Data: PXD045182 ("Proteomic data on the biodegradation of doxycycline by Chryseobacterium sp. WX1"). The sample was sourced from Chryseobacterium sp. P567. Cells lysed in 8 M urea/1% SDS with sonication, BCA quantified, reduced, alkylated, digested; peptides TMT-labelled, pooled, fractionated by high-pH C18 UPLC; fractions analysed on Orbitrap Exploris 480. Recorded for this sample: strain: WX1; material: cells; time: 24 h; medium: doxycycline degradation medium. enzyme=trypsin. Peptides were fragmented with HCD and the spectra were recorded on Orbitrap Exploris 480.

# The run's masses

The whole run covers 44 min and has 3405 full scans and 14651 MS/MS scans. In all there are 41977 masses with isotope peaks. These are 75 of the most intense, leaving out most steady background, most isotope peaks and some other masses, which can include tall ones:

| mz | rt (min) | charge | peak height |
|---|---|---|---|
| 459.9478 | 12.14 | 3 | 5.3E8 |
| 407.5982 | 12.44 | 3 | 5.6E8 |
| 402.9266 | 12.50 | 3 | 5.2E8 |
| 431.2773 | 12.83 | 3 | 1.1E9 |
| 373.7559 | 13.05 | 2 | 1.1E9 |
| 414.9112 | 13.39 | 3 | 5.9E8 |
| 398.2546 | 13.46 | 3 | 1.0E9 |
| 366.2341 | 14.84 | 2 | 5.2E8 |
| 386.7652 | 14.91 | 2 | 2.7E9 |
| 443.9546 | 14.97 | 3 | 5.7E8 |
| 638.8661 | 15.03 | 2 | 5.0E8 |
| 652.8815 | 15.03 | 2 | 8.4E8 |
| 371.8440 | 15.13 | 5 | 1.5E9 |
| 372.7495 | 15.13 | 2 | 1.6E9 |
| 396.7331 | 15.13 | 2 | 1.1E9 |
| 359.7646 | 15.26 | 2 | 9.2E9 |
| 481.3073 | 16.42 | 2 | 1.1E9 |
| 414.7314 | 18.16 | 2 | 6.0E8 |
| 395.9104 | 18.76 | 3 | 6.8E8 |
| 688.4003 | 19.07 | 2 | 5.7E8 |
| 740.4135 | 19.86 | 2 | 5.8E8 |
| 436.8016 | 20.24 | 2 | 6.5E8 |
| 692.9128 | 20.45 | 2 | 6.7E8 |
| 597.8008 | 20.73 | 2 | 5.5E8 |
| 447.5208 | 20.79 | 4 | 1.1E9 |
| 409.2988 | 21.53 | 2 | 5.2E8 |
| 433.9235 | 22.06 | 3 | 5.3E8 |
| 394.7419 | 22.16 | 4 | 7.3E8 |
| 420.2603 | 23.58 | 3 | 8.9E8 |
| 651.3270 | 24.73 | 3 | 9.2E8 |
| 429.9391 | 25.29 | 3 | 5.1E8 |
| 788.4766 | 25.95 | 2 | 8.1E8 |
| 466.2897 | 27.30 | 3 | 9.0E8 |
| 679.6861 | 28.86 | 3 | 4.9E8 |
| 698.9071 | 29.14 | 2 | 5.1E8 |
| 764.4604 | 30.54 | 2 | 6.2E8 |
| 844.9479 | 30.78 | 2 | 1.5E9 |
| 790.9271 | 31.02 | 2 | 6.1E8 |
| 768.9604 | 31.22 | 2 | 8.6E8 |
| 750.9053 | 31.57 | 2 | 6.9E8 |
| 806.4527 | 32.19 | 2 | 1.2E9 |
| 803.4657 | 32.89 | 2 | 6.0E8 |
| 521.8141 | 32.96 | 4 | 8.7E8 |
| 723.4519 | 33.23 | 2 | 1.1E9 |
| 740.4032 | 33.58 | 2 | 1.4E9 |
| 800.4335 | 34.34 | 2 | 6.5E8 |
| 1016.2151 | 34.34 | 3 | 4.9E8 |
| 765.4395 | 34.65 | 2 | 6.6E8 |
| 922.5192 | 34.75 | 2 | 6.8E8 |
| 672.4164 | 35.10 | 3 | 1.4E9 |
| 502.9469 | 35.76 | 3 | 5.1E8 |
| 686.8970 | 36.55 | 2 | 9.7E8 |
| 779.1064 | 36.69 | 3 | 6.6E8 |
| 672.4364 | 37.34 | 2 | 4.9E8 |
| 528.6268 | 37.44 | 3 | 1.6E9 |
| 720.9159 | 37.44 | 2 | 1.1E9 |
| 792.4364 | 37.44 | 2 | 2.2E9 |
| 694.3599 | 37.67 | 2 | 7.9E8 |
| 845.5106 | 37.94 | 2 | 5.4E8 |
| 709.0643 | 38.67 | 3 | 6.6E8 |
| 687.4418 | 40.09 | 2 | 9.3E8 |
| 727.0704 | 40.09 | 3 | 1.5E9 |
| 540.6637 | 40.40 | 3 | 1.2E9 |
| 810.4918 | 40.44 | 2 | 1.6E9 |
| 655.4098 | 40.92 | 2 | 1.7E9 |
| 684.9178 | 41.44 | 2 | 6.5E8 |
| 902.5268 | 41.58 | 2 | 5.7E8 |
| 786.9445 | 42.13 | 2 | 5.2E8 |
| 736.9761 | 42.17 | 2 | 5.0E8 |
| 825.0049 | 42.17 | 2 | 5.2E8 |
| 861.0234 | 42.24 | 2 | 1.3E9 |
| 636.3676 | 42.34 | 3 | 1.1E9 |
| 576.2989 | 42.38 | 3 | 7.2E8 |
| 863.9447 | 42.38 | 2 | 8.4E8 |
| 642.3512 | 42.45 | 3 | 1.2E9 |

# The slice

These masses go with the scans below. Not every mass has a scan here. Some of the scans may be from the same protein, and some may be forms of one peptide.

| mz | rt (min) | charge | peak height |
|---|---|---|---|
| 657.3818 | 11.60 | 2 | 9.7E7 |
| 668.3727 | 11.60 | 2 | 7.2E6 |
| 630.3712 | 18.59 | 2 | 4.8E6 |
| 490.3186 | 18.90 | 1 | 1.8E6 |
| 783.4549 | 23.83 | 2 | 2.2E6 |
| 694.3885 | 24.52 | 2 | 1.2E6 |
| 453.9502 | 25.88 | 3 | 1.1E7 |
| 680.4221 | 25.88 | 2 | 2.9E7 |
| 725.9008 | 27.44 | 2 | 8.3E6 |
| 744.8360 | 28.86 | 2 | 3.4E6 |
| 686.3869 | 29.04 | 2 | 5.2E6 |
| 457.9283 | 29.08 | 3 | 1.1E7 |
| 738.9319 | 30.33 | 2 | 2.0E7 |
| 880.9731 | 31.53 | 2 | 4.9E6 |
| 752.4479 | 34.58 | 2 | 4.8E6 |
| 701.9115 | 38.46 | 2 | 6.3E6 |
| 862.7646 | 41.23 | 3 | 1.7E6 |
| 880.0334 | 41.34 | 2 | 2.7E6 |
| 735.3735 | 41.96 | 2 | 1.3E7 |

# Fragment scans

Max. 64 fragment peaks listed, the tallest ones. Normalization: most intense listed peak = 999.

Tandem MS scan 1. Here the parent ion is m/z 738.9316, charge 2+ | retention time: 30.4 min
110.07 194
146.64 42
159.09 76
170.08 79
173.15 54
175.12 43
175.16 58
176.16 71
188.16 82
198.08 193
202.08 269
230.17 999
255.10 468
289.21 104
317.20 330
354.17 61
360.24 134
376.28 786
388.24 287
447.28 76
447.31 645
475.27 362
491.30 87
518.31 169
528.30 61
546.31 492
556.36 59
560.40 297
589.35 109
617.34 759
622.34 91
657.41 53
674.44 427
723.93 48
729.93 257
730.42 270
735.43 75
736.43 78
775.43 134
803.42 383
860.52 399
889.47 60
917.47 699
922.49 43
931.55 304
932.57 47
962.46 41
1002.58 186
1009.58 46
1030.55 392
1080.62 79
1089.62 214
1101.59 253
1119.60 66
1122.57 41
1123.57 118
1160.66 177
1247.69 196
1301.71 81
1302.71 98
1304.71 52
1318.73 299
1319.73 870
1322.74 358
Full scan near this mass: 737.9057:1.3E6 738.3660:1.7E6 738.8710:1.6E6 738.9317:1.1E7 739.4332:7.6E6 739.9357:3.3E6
Fragment assignments: 376.28 [y1], 447.31 [y2], 560.40 [y3], 674.44 [y4], 860.52 [y5], 931.55 [y6], 1002.58 [y7], 1089.62 [y8], 1160.66 [y9], 317.20 [b1], 388.24 [b2], 475.27 [b3], 546.31 [b4], 617.34 [b5], 803.42 [b6], 917.47 [b7], 1030.55 [b8], 1101.59 [b9], 657.41 [y4-NH3], 528.30 [b4-H2O], 289.21 [a1], 360.24 [a2], 447.28 [a3], 518.31 [a4], 589.35 [a5], 775.43 [a6], 889.47 [a7], 729.93 [precursor-H2O(2+)], 730.42 [precursor-NH3(2+)], 159.09 [imm. W], 230.17 [cleaved tag]
Sequence: [TMT6plex]-SASAAWNIAK[TMT6plex]
How sure: confident
Lower-ranked matches: -

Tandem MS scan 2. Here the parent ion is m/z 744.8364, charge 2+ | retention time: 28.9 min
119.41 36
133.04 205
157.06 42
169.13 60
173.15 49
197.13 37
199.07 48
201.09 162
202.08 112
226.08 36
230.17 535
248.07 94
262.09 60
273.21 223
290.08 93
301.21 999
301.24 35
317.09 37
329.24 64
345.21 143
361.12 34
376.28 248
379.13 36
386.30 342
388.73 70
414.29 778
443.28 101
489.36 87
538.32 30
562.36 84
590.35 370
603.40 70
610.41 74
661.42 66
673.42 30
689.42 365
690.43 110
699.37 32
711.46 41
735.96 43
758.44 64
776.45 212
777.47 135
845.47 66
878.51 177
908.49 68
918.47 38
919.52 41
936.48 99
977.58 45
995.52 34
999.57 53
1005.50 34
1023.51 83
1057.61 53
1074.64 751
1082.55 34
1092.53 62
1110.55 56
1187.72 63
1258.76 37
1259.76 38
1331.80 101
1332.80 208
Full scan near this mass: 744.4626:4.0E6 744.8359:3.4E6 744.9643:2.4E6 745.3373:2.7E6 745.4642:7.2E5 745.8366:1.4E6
Fragment assignments: 379.13 [y3], 329.24 [b1], 443.28 [b2], 590.35 [b3], 689.42 [b4], 776.45 [b5], 936.48 [b6], 1023.51 [b7], 1110.55 [b8], 201.09 [y2-H2O], 361.12 [y3-H2O], 758.44 [b5-H2O], 918.47 [b6-H2O], 1005.50 [b7-H2O], 1092.53 [b8-H2O], 301.24 [a1], 562.36 [a3], 661.42 [a4], 908.49 [a6], 995.52 [a7], 1082.55 [a8], 133.04 [imm. C(cam)], 230.17 [cleaved tag]
Sequence: [TMT6plex]-VNFVSC[Carbamidomethyl]SSC[Carbamidomethyl]EA
How sure: confident
Lower-ranked matches: -

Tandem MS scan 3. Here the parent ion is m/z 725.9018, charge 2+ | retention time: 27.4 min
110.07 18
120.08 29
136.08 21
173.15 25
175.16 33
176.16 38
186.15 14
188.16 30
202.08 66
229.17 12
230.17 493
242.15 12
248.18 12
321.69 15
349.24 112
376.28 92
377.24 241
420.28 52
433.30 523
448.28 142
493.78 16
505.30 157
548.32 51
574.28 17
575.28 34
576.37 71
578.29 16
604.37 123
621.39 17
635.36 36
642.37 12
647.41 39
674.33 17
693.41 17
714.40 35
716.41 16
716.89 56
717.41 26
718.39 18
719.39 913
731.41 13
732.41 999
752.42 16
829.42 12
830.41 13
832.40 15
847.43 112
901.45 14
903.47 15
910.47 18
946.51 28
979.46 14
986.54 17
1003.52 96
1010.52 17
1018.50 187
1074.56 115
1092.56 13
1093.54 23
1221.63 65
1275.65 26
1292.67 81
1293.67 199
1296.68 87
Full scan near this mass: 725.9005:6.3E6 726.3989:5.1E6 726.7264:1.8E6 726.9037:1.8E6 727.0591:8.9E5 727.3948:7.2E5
Fragment assignments: 376.28 [y1], 433.30 [y2], 548.32 [y3], 635.36 [y4], 732.41 [y5], 847.43 [y6], 946.51 [y7], 1003.52 [y8], 1074.56 [y9], 377.24 [b1], 448.28 [b2], 505.30 [b3], 604.37 [b4], 719.39 [b5], 903.47 [b7], 1018.50 [b8], 714.40 [y5-H2O], 829.42 [y6-H2O], 830.41 [y6-NH3], 349.24 [a1], 420.28 [a2], 576.37 [a4], 716.89 [precursor-H2O(2+)], 120.08 [imm. F], 230.17 [cleaved tag]
Sequence: [TMT6plex]-FAGVDPSN[Deamidated]GK[TMT6plex]
How sure: confident
Lower-ranked matches: -

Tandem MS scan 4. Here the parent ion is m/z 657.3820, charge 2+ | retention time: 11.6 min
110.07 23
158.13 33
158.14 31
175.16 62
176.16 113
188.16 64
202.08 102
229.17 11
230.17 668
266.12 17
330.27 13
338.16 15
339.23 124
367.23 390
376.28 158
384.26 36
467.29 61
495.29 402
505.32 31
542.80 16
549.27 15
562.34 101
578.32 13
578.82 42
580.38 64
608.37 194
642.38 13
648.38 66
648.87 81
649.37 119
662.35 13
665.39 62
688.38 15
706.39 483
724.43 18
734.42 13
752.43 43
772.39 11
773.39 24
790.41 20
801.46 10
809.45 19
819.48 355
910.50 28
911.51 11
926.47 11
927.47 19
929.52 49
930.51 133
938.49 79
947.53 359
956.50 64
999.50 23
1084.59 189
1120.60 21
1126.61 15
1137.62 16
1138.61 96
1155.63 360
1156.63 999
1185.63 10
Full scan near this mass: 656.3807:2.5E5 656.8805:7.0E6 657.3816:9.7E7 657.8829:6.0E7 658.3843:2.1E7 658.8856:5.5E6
Fragment assignments: 376.28 [y1], 505.32 [y2], 562.34 [y3], 649.37 [y4], 706.39 [y5], 819.48 [y6], 947.53 [y7], 367.23 [b1], 495.29 [b2], 608.37 [b3], 665.39 [b4], 752.43 [b5], 809.45 [b6], 938.49 [b7], 688.38 [y5-H2O], 801.46 [y6-H2O], 929.52 [y7-H2O], 930.51 [y7-NH3], 734.42 [b5-H2O], 339.23 [a1], 467.29 [a2], 580.38 [a3], 724.43 [a5], 910.50 [a7], 648.38 [precursor-H2O(2+)], 648.87 [precursor-NH3(2+)], 110.07 [imm. H], 230.17 [cleaved tag]
Sequence: [TMT6plex]-HQIGSGEK[TMT6plex]
How sure: confident
Lower-ranked matches: -

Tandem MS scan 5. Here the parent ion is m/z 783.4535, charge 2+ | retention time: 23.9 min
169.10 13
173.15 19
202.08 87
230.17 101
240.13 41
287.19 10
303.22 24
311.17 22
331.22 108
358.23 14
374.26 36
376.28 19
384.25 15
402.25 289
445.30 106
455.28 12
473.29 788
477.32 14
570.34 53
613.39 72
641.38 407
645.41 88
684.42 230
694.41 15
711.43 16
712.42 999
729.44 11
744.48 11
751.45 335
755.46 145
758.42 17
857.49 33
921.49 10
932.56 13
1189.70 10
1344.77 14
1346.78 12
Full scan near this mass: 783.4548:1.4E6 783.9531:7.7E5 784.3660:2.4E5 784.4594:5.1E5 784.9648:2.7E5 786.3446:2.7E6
Fragment assignments: 376.28 [y1], 477.32 [y2], 645.41 [y4], 744.48 [y5], 932.56 [y7], 1189.70 [y10], 921.49 [b7], 570.34 [b4-CH4SO], 758.42 [b6-CH4SO], 857.49 [b7-CH4SO], 751.45 [precursor-CH4SO(2+)], 230.17 [cleaved tag]
Sequence: [TMT6plex]-M[Oxidation]GSLSTVPATK[TMT6plex]
How sure: fairly confident
Lower-ranked matches: -

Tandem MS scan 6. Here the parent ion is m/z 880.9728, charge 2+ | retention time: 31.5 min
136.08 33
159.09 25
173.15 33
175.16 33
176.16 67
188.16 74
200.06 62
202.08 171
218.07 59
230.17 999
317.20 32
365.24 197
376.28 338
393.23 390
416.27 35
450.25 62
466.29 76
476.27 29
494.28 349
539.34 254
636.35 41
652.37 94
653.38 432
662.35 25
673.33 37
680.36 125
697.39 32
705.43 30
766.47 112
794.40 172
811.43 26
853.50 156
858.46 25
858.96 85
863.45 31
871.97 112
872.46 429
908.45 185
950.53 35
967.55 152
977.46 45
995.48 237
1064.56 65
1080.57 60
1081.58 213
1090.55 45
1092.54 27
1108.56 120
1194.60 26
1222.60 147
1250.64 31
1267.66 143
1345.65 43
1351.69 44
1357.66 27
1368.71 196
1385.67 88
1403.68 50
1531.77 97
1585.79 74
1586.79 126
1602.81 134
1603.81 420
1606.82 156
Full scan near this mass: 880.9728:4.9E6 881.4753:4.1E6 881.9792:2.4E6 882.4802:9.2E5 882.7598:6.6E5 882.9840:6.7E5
Fragment assignments: 376.28 [y1], 539.34 [y2], 653.38 [y3], 853.50 [y5], 1081.58 [y7], 1267.66 [y8], 1368.71 [y9], 393.23 [b1], 494.28 [b2], 680.36 [b3], 794.40 [b4], 908.45 [b5], 995.48 [b6], 1108.56 [b7], 1222.60 [b8], 1385.67 [b9], 636.35 [y3-NH3], 1064.56 [y7-NH3], 1250.64 [y8-NH3], 1351.69 [y9-NH3], 476.27 [b2-H2O], 662.35 [b3-H2O], 977.46 [b6-H2O], 1090.55 [b7-H2O], 365.24 [a1], 466.29 [a2], 652.37 [a3], 1080.57 [a7], 1194.60 [a8], 871.97 [precursor-H2O(2+)], 872.46 [precursor-NH3(2+)], 136.08 [imm. Y], 159.09 [imm. W], 230.17 [cleaved tag]
Sequence: [TMT6plex]-YTWNNSINYK[TMT6plex]
How sure: confident
Lower-ranked matches: -

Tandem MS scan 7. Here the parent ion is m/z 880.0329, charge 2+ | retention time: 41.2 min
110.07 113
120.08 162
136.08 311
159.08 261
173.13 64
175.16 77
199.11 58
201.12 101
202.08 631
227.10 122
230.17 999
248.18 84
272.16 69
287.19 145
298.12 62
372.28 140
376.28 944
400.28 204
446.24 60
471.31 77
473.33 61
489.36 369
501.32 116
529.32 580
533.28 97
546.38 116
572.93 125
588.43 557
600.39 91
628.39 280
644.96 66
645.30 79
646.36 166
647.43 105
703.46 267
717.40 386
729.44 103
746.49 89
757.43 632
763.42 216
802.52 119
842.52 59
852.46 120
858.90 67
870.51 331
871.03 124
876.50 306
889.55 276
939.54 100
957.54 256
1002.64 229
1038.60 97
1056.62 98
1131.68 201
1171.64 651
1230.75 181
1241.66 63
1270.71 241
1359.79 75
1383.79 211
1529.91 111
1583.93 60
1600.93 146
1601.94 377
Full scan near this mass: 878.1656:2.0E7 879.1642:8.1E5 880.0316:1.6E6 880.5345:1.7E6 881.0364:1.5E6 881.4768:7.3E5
Fragment assignments: 376.28 [y1], 489.36 [y2], 588.43 [y3], 703.46 [y4], 802.52 [y5], 889.55 [y6], 1002.64 [y7], 1131.68 [y8], 1230.75 [y9], 1359.79 [y10], 287.19 [b1], 400.28 [b2], 529.32 [b3], 628.39 [b4], 757.43 [b5], 870.51 [b6], 957.54 [b7], 1056.62 [b8], 1171.64 [b9], 1270.71 [b10], 1383.79 [b11], 939.54 [b7-H2O], 1038.60 [b8-H2O], 372.28 [a2], 501.32 [a3], 600.39 [a4], 729.44 [a5], 842.52 [a6], 871.03 [precursor-H2O(2+)], 173.13 [int LS-CO], 201.12 [int LS], 230.17 [cleaved tag]
Sequence: [TMT6plex]-GLEVELSVDVIK[TMT6plex]
How sure: tentative
Lower-ranked matches: [TMT6plex]-GLEVELSVDVLK[TMT6plex] - doubtful

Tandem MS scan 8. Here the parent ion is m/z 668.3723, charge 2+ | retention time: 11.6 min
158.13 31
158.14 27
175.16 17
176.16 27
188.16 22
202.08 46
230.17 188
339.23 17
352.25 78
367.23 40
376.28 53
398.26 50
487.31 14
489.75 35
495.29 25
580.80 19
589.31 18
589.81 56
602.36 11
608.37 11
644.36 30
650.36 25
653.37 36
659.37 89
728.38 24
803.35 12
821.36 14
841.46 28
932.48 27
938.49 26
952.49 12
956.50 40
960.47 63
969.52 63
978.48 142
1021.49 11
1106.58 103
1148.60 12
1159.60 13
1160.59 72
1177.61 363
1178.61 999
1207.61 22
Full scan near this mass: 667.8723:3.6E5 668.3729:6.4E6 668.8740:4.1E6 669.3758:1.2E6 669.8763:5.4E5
Fragment assignments: 376.28 [y1], 728.38 [y5], 841.46 [y6], 969.52 [y7], 367.23 [b1], 495.29 [b2], 608.37 [b3], 960.47 [b7], 952.49 [y7-NH3], 339.23 [a1], 932.48 [a7], 659.37 [precursor-H2O(2+)], 230.17 [cleaved tag]
Sequence: [TMT6plex]-HQIGSGEK[TMT6plex], carrying a sodium ion in place of a proton (+21.982 Da) at an undetermined site
How sure: tentative
Lower-ranked matches: -

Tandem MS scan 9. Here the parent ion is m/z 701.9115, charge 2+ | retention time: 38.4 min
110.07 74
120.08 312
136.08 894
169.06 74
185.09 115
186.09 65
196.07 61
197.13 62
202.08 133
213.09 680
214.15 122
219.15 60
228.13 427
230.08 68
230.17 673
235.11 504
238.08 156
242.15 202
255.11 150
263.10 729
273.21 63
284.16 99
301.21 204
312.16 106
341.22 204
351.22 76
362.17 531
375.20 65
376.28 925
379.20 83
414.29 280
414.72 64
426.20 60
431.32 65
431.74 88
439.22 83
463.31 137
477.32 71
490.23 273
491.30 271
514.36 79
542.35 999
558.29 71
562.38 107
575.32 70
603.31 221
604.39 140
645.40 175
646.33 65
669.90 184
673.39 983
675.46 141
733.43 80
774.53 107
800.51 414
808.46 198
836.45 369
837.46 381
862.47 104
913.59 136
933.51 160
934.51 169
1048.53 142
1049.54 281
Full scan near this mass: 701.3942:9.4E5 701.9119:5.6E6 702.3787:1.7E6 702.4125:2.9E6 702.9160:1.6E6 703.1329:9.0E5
Fragment assignments: 376.28 [y1], 491.30 [y2], 604.39 [y3], 800.51 [y5], 913.59 [y6], 263.10 [b2], 362.17 [b3], 490.23 [b4], 603.31 [b5], 235.11 [a2], 575.32 [a5], 341.22 [int VQL], 375.20 [int FVQ], 120.08 [imm. F], 230.17 [cleaved tag]
Sequence: DFVQLVPLDK[TMT6plex]
How sure: confident
Lower-ranked matches: -

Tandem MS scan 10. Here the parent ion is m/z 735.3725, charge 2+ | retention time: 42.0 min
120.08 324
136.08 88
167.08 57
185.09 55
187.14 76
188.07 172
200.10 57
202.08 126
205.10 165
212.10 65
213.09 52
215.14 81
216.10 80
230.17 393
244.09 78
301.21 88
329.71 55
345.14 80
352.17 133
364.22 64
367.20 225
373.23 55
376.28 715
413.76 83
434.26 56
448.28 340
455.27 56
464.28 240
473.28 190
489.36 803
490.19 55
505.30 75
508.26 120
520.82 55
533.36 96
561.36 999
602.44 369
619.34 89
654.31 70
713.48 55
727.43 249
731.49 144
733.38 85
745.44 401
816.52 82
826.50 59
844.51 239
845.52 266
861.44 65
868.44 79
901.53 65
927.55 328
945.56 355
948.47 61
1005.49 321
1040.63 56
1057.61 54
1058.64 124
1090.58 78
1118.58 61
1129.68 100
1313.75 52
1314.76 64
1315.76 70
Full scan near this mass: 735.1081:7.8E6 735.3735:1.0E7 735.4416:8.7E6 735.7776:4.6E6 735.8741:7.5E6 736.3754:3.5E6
Fragment assignments: 205.10 [y1], 352.17 [y2], 434.26 [b2], 505.30 [b3], 619.34 [b4], 733.38 [b5], 861.44 [b6], 948.47 [b7], 1005.49 [b8], 1118.58 [b9], 1090.58 [a9], 120.08 [imm. F], 230.17 [cleaved tag]
Sequence: [TMT6plex]-FGANNQSGIFW
How sure: fairly confident
Lower-ranked matches: -

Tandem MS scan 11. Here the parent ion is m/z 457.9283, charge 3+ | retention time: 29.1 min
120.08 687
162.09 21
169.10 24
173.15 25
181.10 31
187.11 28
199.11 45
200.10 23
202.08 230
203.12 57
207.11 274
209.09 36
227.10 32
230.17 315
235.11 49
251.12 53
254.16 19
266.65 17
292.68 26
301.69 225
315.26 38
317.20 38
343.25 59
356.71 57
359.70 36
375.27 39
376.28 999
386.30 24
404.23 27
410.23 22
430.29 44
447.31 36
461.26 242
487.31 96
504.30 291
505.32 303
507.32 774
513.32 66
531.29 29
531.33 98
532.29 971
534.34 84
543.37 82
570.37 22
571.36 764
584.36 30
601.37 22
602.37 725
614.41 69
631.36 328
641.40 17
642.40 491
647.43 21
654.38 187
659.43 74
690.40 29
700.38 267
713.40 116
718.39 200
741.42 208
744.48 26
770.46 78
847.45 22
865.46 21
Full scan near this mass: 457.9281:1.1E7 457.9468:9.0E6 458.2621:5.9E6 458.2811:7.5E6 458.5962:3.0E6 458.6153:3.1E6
Fragment assignments: 376.28 [y1], 507.32 [y2], 254.16 [y2(2+)], 654.38 [y3], 741.42 [y4], 317.20 [b1], 404.23 [b2], 461.26 [b3], 532.29 [b4], 631.36 [b5], 718.39 [b6], 865.46 [b7], 700.38 [b6-H2O], 847.45 [b7-H2O], 504.30 [a4], 690.40 [a6], 169.10 [int VS-H2O], 187.11 [int VS], 207.11 [int SF-CO], 235.11 [int SF], 120.08 [imm. F], 230.17 [cleaved tag]
Sequence: [TMT6plex]-SSGAVSFMK[TMT6plex]
How sure: confident
Lower-ranked matches: -

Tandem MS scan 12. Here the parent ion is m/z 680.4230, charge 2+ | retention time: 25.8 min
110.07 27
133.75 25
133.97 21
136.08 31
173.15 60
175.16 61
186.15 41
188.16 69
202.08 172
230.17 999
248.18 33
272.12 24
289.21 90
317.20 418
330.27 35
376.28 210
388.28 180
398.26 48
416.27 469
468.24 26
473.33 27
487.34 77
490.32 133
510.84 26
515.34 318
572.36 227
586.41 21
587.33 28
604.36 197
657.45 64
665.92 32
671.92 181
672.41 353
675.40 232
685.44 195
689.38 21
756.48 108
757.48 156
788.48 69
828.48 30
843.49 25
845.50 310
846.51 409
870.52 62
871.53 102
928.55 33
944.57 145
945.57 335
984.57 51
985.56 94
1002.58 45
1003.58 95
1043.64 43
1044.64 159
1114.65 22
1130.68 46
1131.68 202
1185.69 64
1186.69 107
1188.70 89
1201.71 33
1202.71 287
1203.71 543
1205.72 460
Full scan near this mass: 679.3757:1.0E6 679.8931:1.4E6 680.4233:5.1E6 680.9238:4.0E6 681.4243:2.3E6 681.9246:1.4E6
Fragment assignments: 376.28 [y1], 490.32 [y2], 604.36 [y3], 675.40 [y4], 788.48 [y5], 845.50 [y6], 944.57 [y7], 1043.64 [y8], 317.20 [b1], 416.27 [b2], 515.34 [b3], 572.36 [b4], 685.44 [b5], 756.48 [b6], 870.52 [b7], 984.57 [b8], 587.33 [y3-NH3], 828.48 [y6-NH3], 398.26 [b2-H2O], 289.21 [a1], 388.28 [a2], 487.34 [a3], 657.45 [a5], 230.17 [cleaved tag]
Sequence: [TMT6plex]-SVVGLANNK[TMT6plex]
How sure: confident
Lower-ranked matches: -

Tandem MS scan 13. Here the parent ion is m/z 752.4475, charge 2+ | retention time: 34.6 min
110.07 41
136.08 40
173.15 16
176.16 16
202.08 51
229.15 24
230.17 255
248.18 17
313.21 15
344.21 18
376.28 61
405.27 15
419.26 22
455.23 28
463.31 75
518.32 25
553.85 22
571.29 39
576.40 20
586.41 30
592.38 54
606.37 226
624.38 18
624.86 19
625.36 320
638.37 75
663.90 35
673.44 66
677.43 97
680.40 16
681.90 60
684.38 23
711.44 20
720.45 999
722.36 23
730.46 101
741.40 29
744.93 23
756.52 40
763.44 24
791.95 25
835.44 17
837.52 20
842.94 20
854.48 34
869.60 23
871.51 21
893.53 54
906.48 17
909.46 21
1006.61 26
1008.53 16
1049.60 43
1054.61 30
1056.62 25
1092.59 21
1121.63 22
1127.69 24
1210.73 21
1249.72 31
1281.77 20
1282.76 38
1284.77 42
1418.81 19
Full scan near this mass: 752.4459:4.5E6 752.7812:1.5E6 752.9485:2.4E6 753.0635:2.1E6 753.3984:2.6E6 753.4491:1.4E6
Fragment assignments: 229.15 [y2], 586.41 [y3], 756.52 [y5], 869.60 [y6], 1127.69 [y8], 638.37 [b7(2+)], 571.29 [b3-CH4SO], 684.38 [b4-CH4SO], 741.40 [b5-CH4SO], 854.48 [b6-CH4SO], 720.45 [precursor-CH4SO(2+)], 230.17 [cleaved tag]
Sequence: [TMT6plex]-M[Oxidation]EELGLK[TMT6plex]PL
How sure: leaning
Lower-ranked matches: -

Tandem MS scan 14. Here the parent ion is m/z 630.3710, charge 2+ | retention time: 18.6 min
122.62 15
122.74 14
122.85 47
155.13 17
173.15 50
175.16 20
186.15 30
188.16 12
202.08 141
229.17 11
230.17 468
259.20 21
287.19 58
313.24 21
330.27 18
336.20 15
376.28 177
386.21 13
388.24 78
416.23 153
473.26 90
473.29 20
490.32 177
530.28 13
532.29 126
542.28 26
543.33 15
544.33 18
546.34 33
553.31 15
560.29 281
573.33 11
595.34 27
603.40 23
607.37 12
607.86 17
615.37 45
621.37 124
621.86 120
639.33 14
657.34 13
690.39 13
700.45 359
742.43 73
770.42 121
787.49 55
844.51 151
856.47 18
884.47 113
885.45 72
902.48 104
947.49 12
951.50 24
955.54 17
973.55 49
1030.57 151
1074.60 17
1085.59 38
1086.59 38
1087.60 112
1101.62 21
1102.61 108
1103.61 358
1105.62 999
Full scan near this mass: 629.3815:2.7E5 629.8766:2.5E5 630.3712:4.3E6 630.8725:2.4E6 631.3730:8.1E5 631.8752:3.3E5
Fragment assignments: 376.28 [y1], 490.32 [y2], 603.40 [y3], 700.45 [y4], 787.49 [y5], 844.51 [y6], 973.55 [y7], 287.19 [b1], 416.23 [b2], 473.26 [b3], 560.29 [b4], 657.34 [b5], 770.42 [b6], 884.47 [b7], 473.29 [y2-NH3], 955.54 [y7-H2O], 542.28 [b4-H2O], 639.33 [b5-H2O], 259.20 [a1], 388.24 [a2], 532.29 [a4], 742.43 [a6], 856.47 [a7], 621.37 [precursor-H2O(2+)], 621.86 [precursor-NH3(2+)], 230.17 [cleaved tag]
Sequence: [TMT6plex]-GEGSPINK[TMT6plex]
How sure: confident
Lower-ranked matches: -

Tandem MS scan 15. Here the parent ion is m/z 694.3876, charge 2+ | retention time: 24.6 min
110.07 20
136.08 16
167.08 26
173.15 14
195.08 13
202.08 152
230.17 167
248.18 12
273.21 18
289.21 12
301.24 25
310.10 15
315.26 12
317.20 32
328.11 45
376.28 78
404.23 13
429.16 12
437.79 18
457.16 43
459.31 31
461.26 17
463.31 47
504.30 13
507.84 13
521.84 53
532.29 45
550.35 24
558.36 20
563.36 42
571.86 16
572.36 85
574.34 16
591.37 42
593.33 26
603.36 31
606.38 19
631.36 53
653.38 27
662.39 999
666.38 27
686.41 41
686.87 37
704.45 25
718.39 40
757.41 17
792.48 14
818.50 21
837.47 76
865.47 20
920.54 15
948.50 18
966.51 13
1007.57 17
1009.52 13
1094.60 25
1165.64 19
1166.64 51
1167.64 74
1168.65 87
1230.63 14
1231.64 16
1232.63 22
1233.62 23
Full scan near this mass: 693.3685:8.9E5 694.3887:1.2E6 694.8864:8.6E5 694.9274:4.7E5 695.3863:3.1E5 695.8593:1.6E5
Against scan 11, this peptide measures about 16.00 Da heavier. Recurring here: that scan's b1, b2, b3, b4, b5, b6, b7 and y1. Shifted by that mass: that scan's y4 to 757.41.
Fragment assignments: 376.28 [y1], 757.41 [y4], 317.20 [b1], 404.23 [b2], 461.26 [b3], 532.29 [b4], 631.36 [b5], 718.39 [b6], 865.47 [b7], 459.31 [y2-CH4SO], 606.38 [y3-CH4SO], 792.48 [y5-CH4SO], 920.54 [y7-CH4SO], 1007.57 [y8-CH4SO], 948.50 [b8-CH4SO], 289.21 [a1], 504.30 [a4], 603.36 [a5], 837.47 [a7], 662.39 [precursor-CH4SO(2+)], 230.17 [cleaved tag]
Sequence: [TMT6plex]-SSGAVSFM[Oxidation]K[TMT6plex]
How sure: fairly confident
Lower-ranked matches: -

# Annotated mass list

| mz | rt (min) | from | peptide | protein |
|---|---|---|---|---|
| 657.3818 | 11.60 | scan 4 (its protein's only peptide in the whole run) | [TMT6plex]-HQIGSGEK[TMT6plex] | MBL fold metallo-hydrolase (A0ABN7CHX4) (rests on one peptide) |
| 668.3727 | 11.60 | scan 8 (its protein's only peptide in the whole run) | [TMT6plex]-HQIGSGEK[TMT6plex] + a sodium ion in place of a proton (+21.982 Da) (site open) (only a guess) | MBL fold metallo-hydrolase (A0ABN7CHX4), if the peptide is right (rests on one peptide) |
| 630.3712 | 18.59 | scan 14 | [TMT6plex]-GEGSPINK[TMT6plex] | SusC/RagA family TonB-linked outer membrane protein (A0A411DJ50) |
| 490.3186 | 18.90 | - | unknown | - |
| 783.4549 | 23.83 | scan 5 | [TMT6plex]-M[Oxidation]GSLSTVPATK[TMT6plex] | acetyl-CoA C-acetyltransferase (A0A411DIA1) |
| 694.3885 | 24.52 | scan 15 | [TMT6plex]-SSGAVSFM[Oxidation]K[TMT6plex] | Ribonucleoside-diphosphate reductase subunit alpha (A0A411DJS0) |
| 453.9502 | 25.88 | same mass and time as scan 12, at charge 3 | [TMT6plex]-SVVGLANNK[TMT6plex] | acetyl-CoA C-acetyltransferase (A0A411DIA1) |
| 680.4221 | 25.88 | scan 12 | [TMT6plex]-SVVGLANNK[TMT6plex] | acetyl-CoA C-acetyltransferase (A0A411DIA1) |
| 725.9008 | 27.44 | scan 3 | [TMT6plex]-FAGVDPSN[Deamidated]GK[TMT6plex] | SusC/RagA family TonB-linked outer membrane protein (A0A411DJ50) |
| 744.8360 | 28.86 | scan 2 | [TMT6plex]-VNFVSC[Carbamidomethyl]SSC[Carbamidomethyl]EA | Ribonucleoside-diphosphate reductase subunit alpha (A0A411DJS0) |
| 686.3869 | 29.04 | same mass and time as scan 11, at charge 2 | [TMT6plex]-SSGAVSFMK[TMT6plex] | Ribonucleoside-diphosphate reductase subunit alpha (A0A411DJS0) |
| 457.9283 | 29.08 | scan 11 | [TMT6plex]-SSGAVSFMK[TMT6plex] | Ribonucleoside-diphosphate reductase subunit alpha (A0A411DJS0) |
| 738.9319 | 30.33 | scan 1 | [TMT6plex]-SASAAWNIAK[TMT6plex] | SusC/RagA family TonB-linked outer membrane protein (A0A411DJ50) |
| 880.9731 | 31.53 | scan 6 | [TMT6plex]-YTWNNSINYK[TMT6plex] | SusC/RagA family TonB-linked outer membrane protein (A0A411DJ50) |
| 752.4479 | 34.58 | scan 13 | [TMT6plex]-M[Oxidation]EELGLK[TMT6plex]PL (uncertain) | acetyl-CoA C-acetyltransferase (A0A411DIA1), if the peptide is right |
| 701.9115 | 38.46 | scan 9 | DFVQLVPLDK[TMT6plex] | SusC/RagA family TonB-linked outer membrane protein (A0A411DJ50) |
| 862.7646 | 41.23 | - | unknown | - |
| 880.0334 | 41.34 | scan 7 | [TMT6plex]-GLEVELSVDVIK[TMT6plex] (I or L uncertain) | SusC/RagA family TonB-linked outer membrane protein (A0A411DJ50) |
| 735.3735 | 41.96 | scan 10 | [TMT6plex]-FGANNQSGIFW | SusC/RagA family TonB-linked outer membrane protein (A0A411DJ50) |

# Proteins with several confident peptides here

- Scans 1, 3, 6, 7, 9, 10 and 14: 7 peptides of SusC/RagA family TonB-linked outer membrane protein (EU348_04210, A0A411DJ50, Chryseobacterium indologenes). These scans cover residues 422-431, 519-539, 637-646, 664-675, 725-734 and 867-874 of its 931 residues.
- Scans 2, 11 and 15: 2 peptides of Ribonucleoside-diphosphate reductase subunit alpha (EU348_05175, A0A411DJS0, Chryseobacterium indologenes). These scans cover residues 132-140 and 542-552 of its 552 residues.
- Scans 5 and 12: 2 peptides of acetyl-CoA C-acetyltransferase (EU348_02640, A0A411DIA1, Chryseobacterium indologenes). These scans cover residues 18-28 and 320-328 of its 392 residues. Scan 13 may belong here too.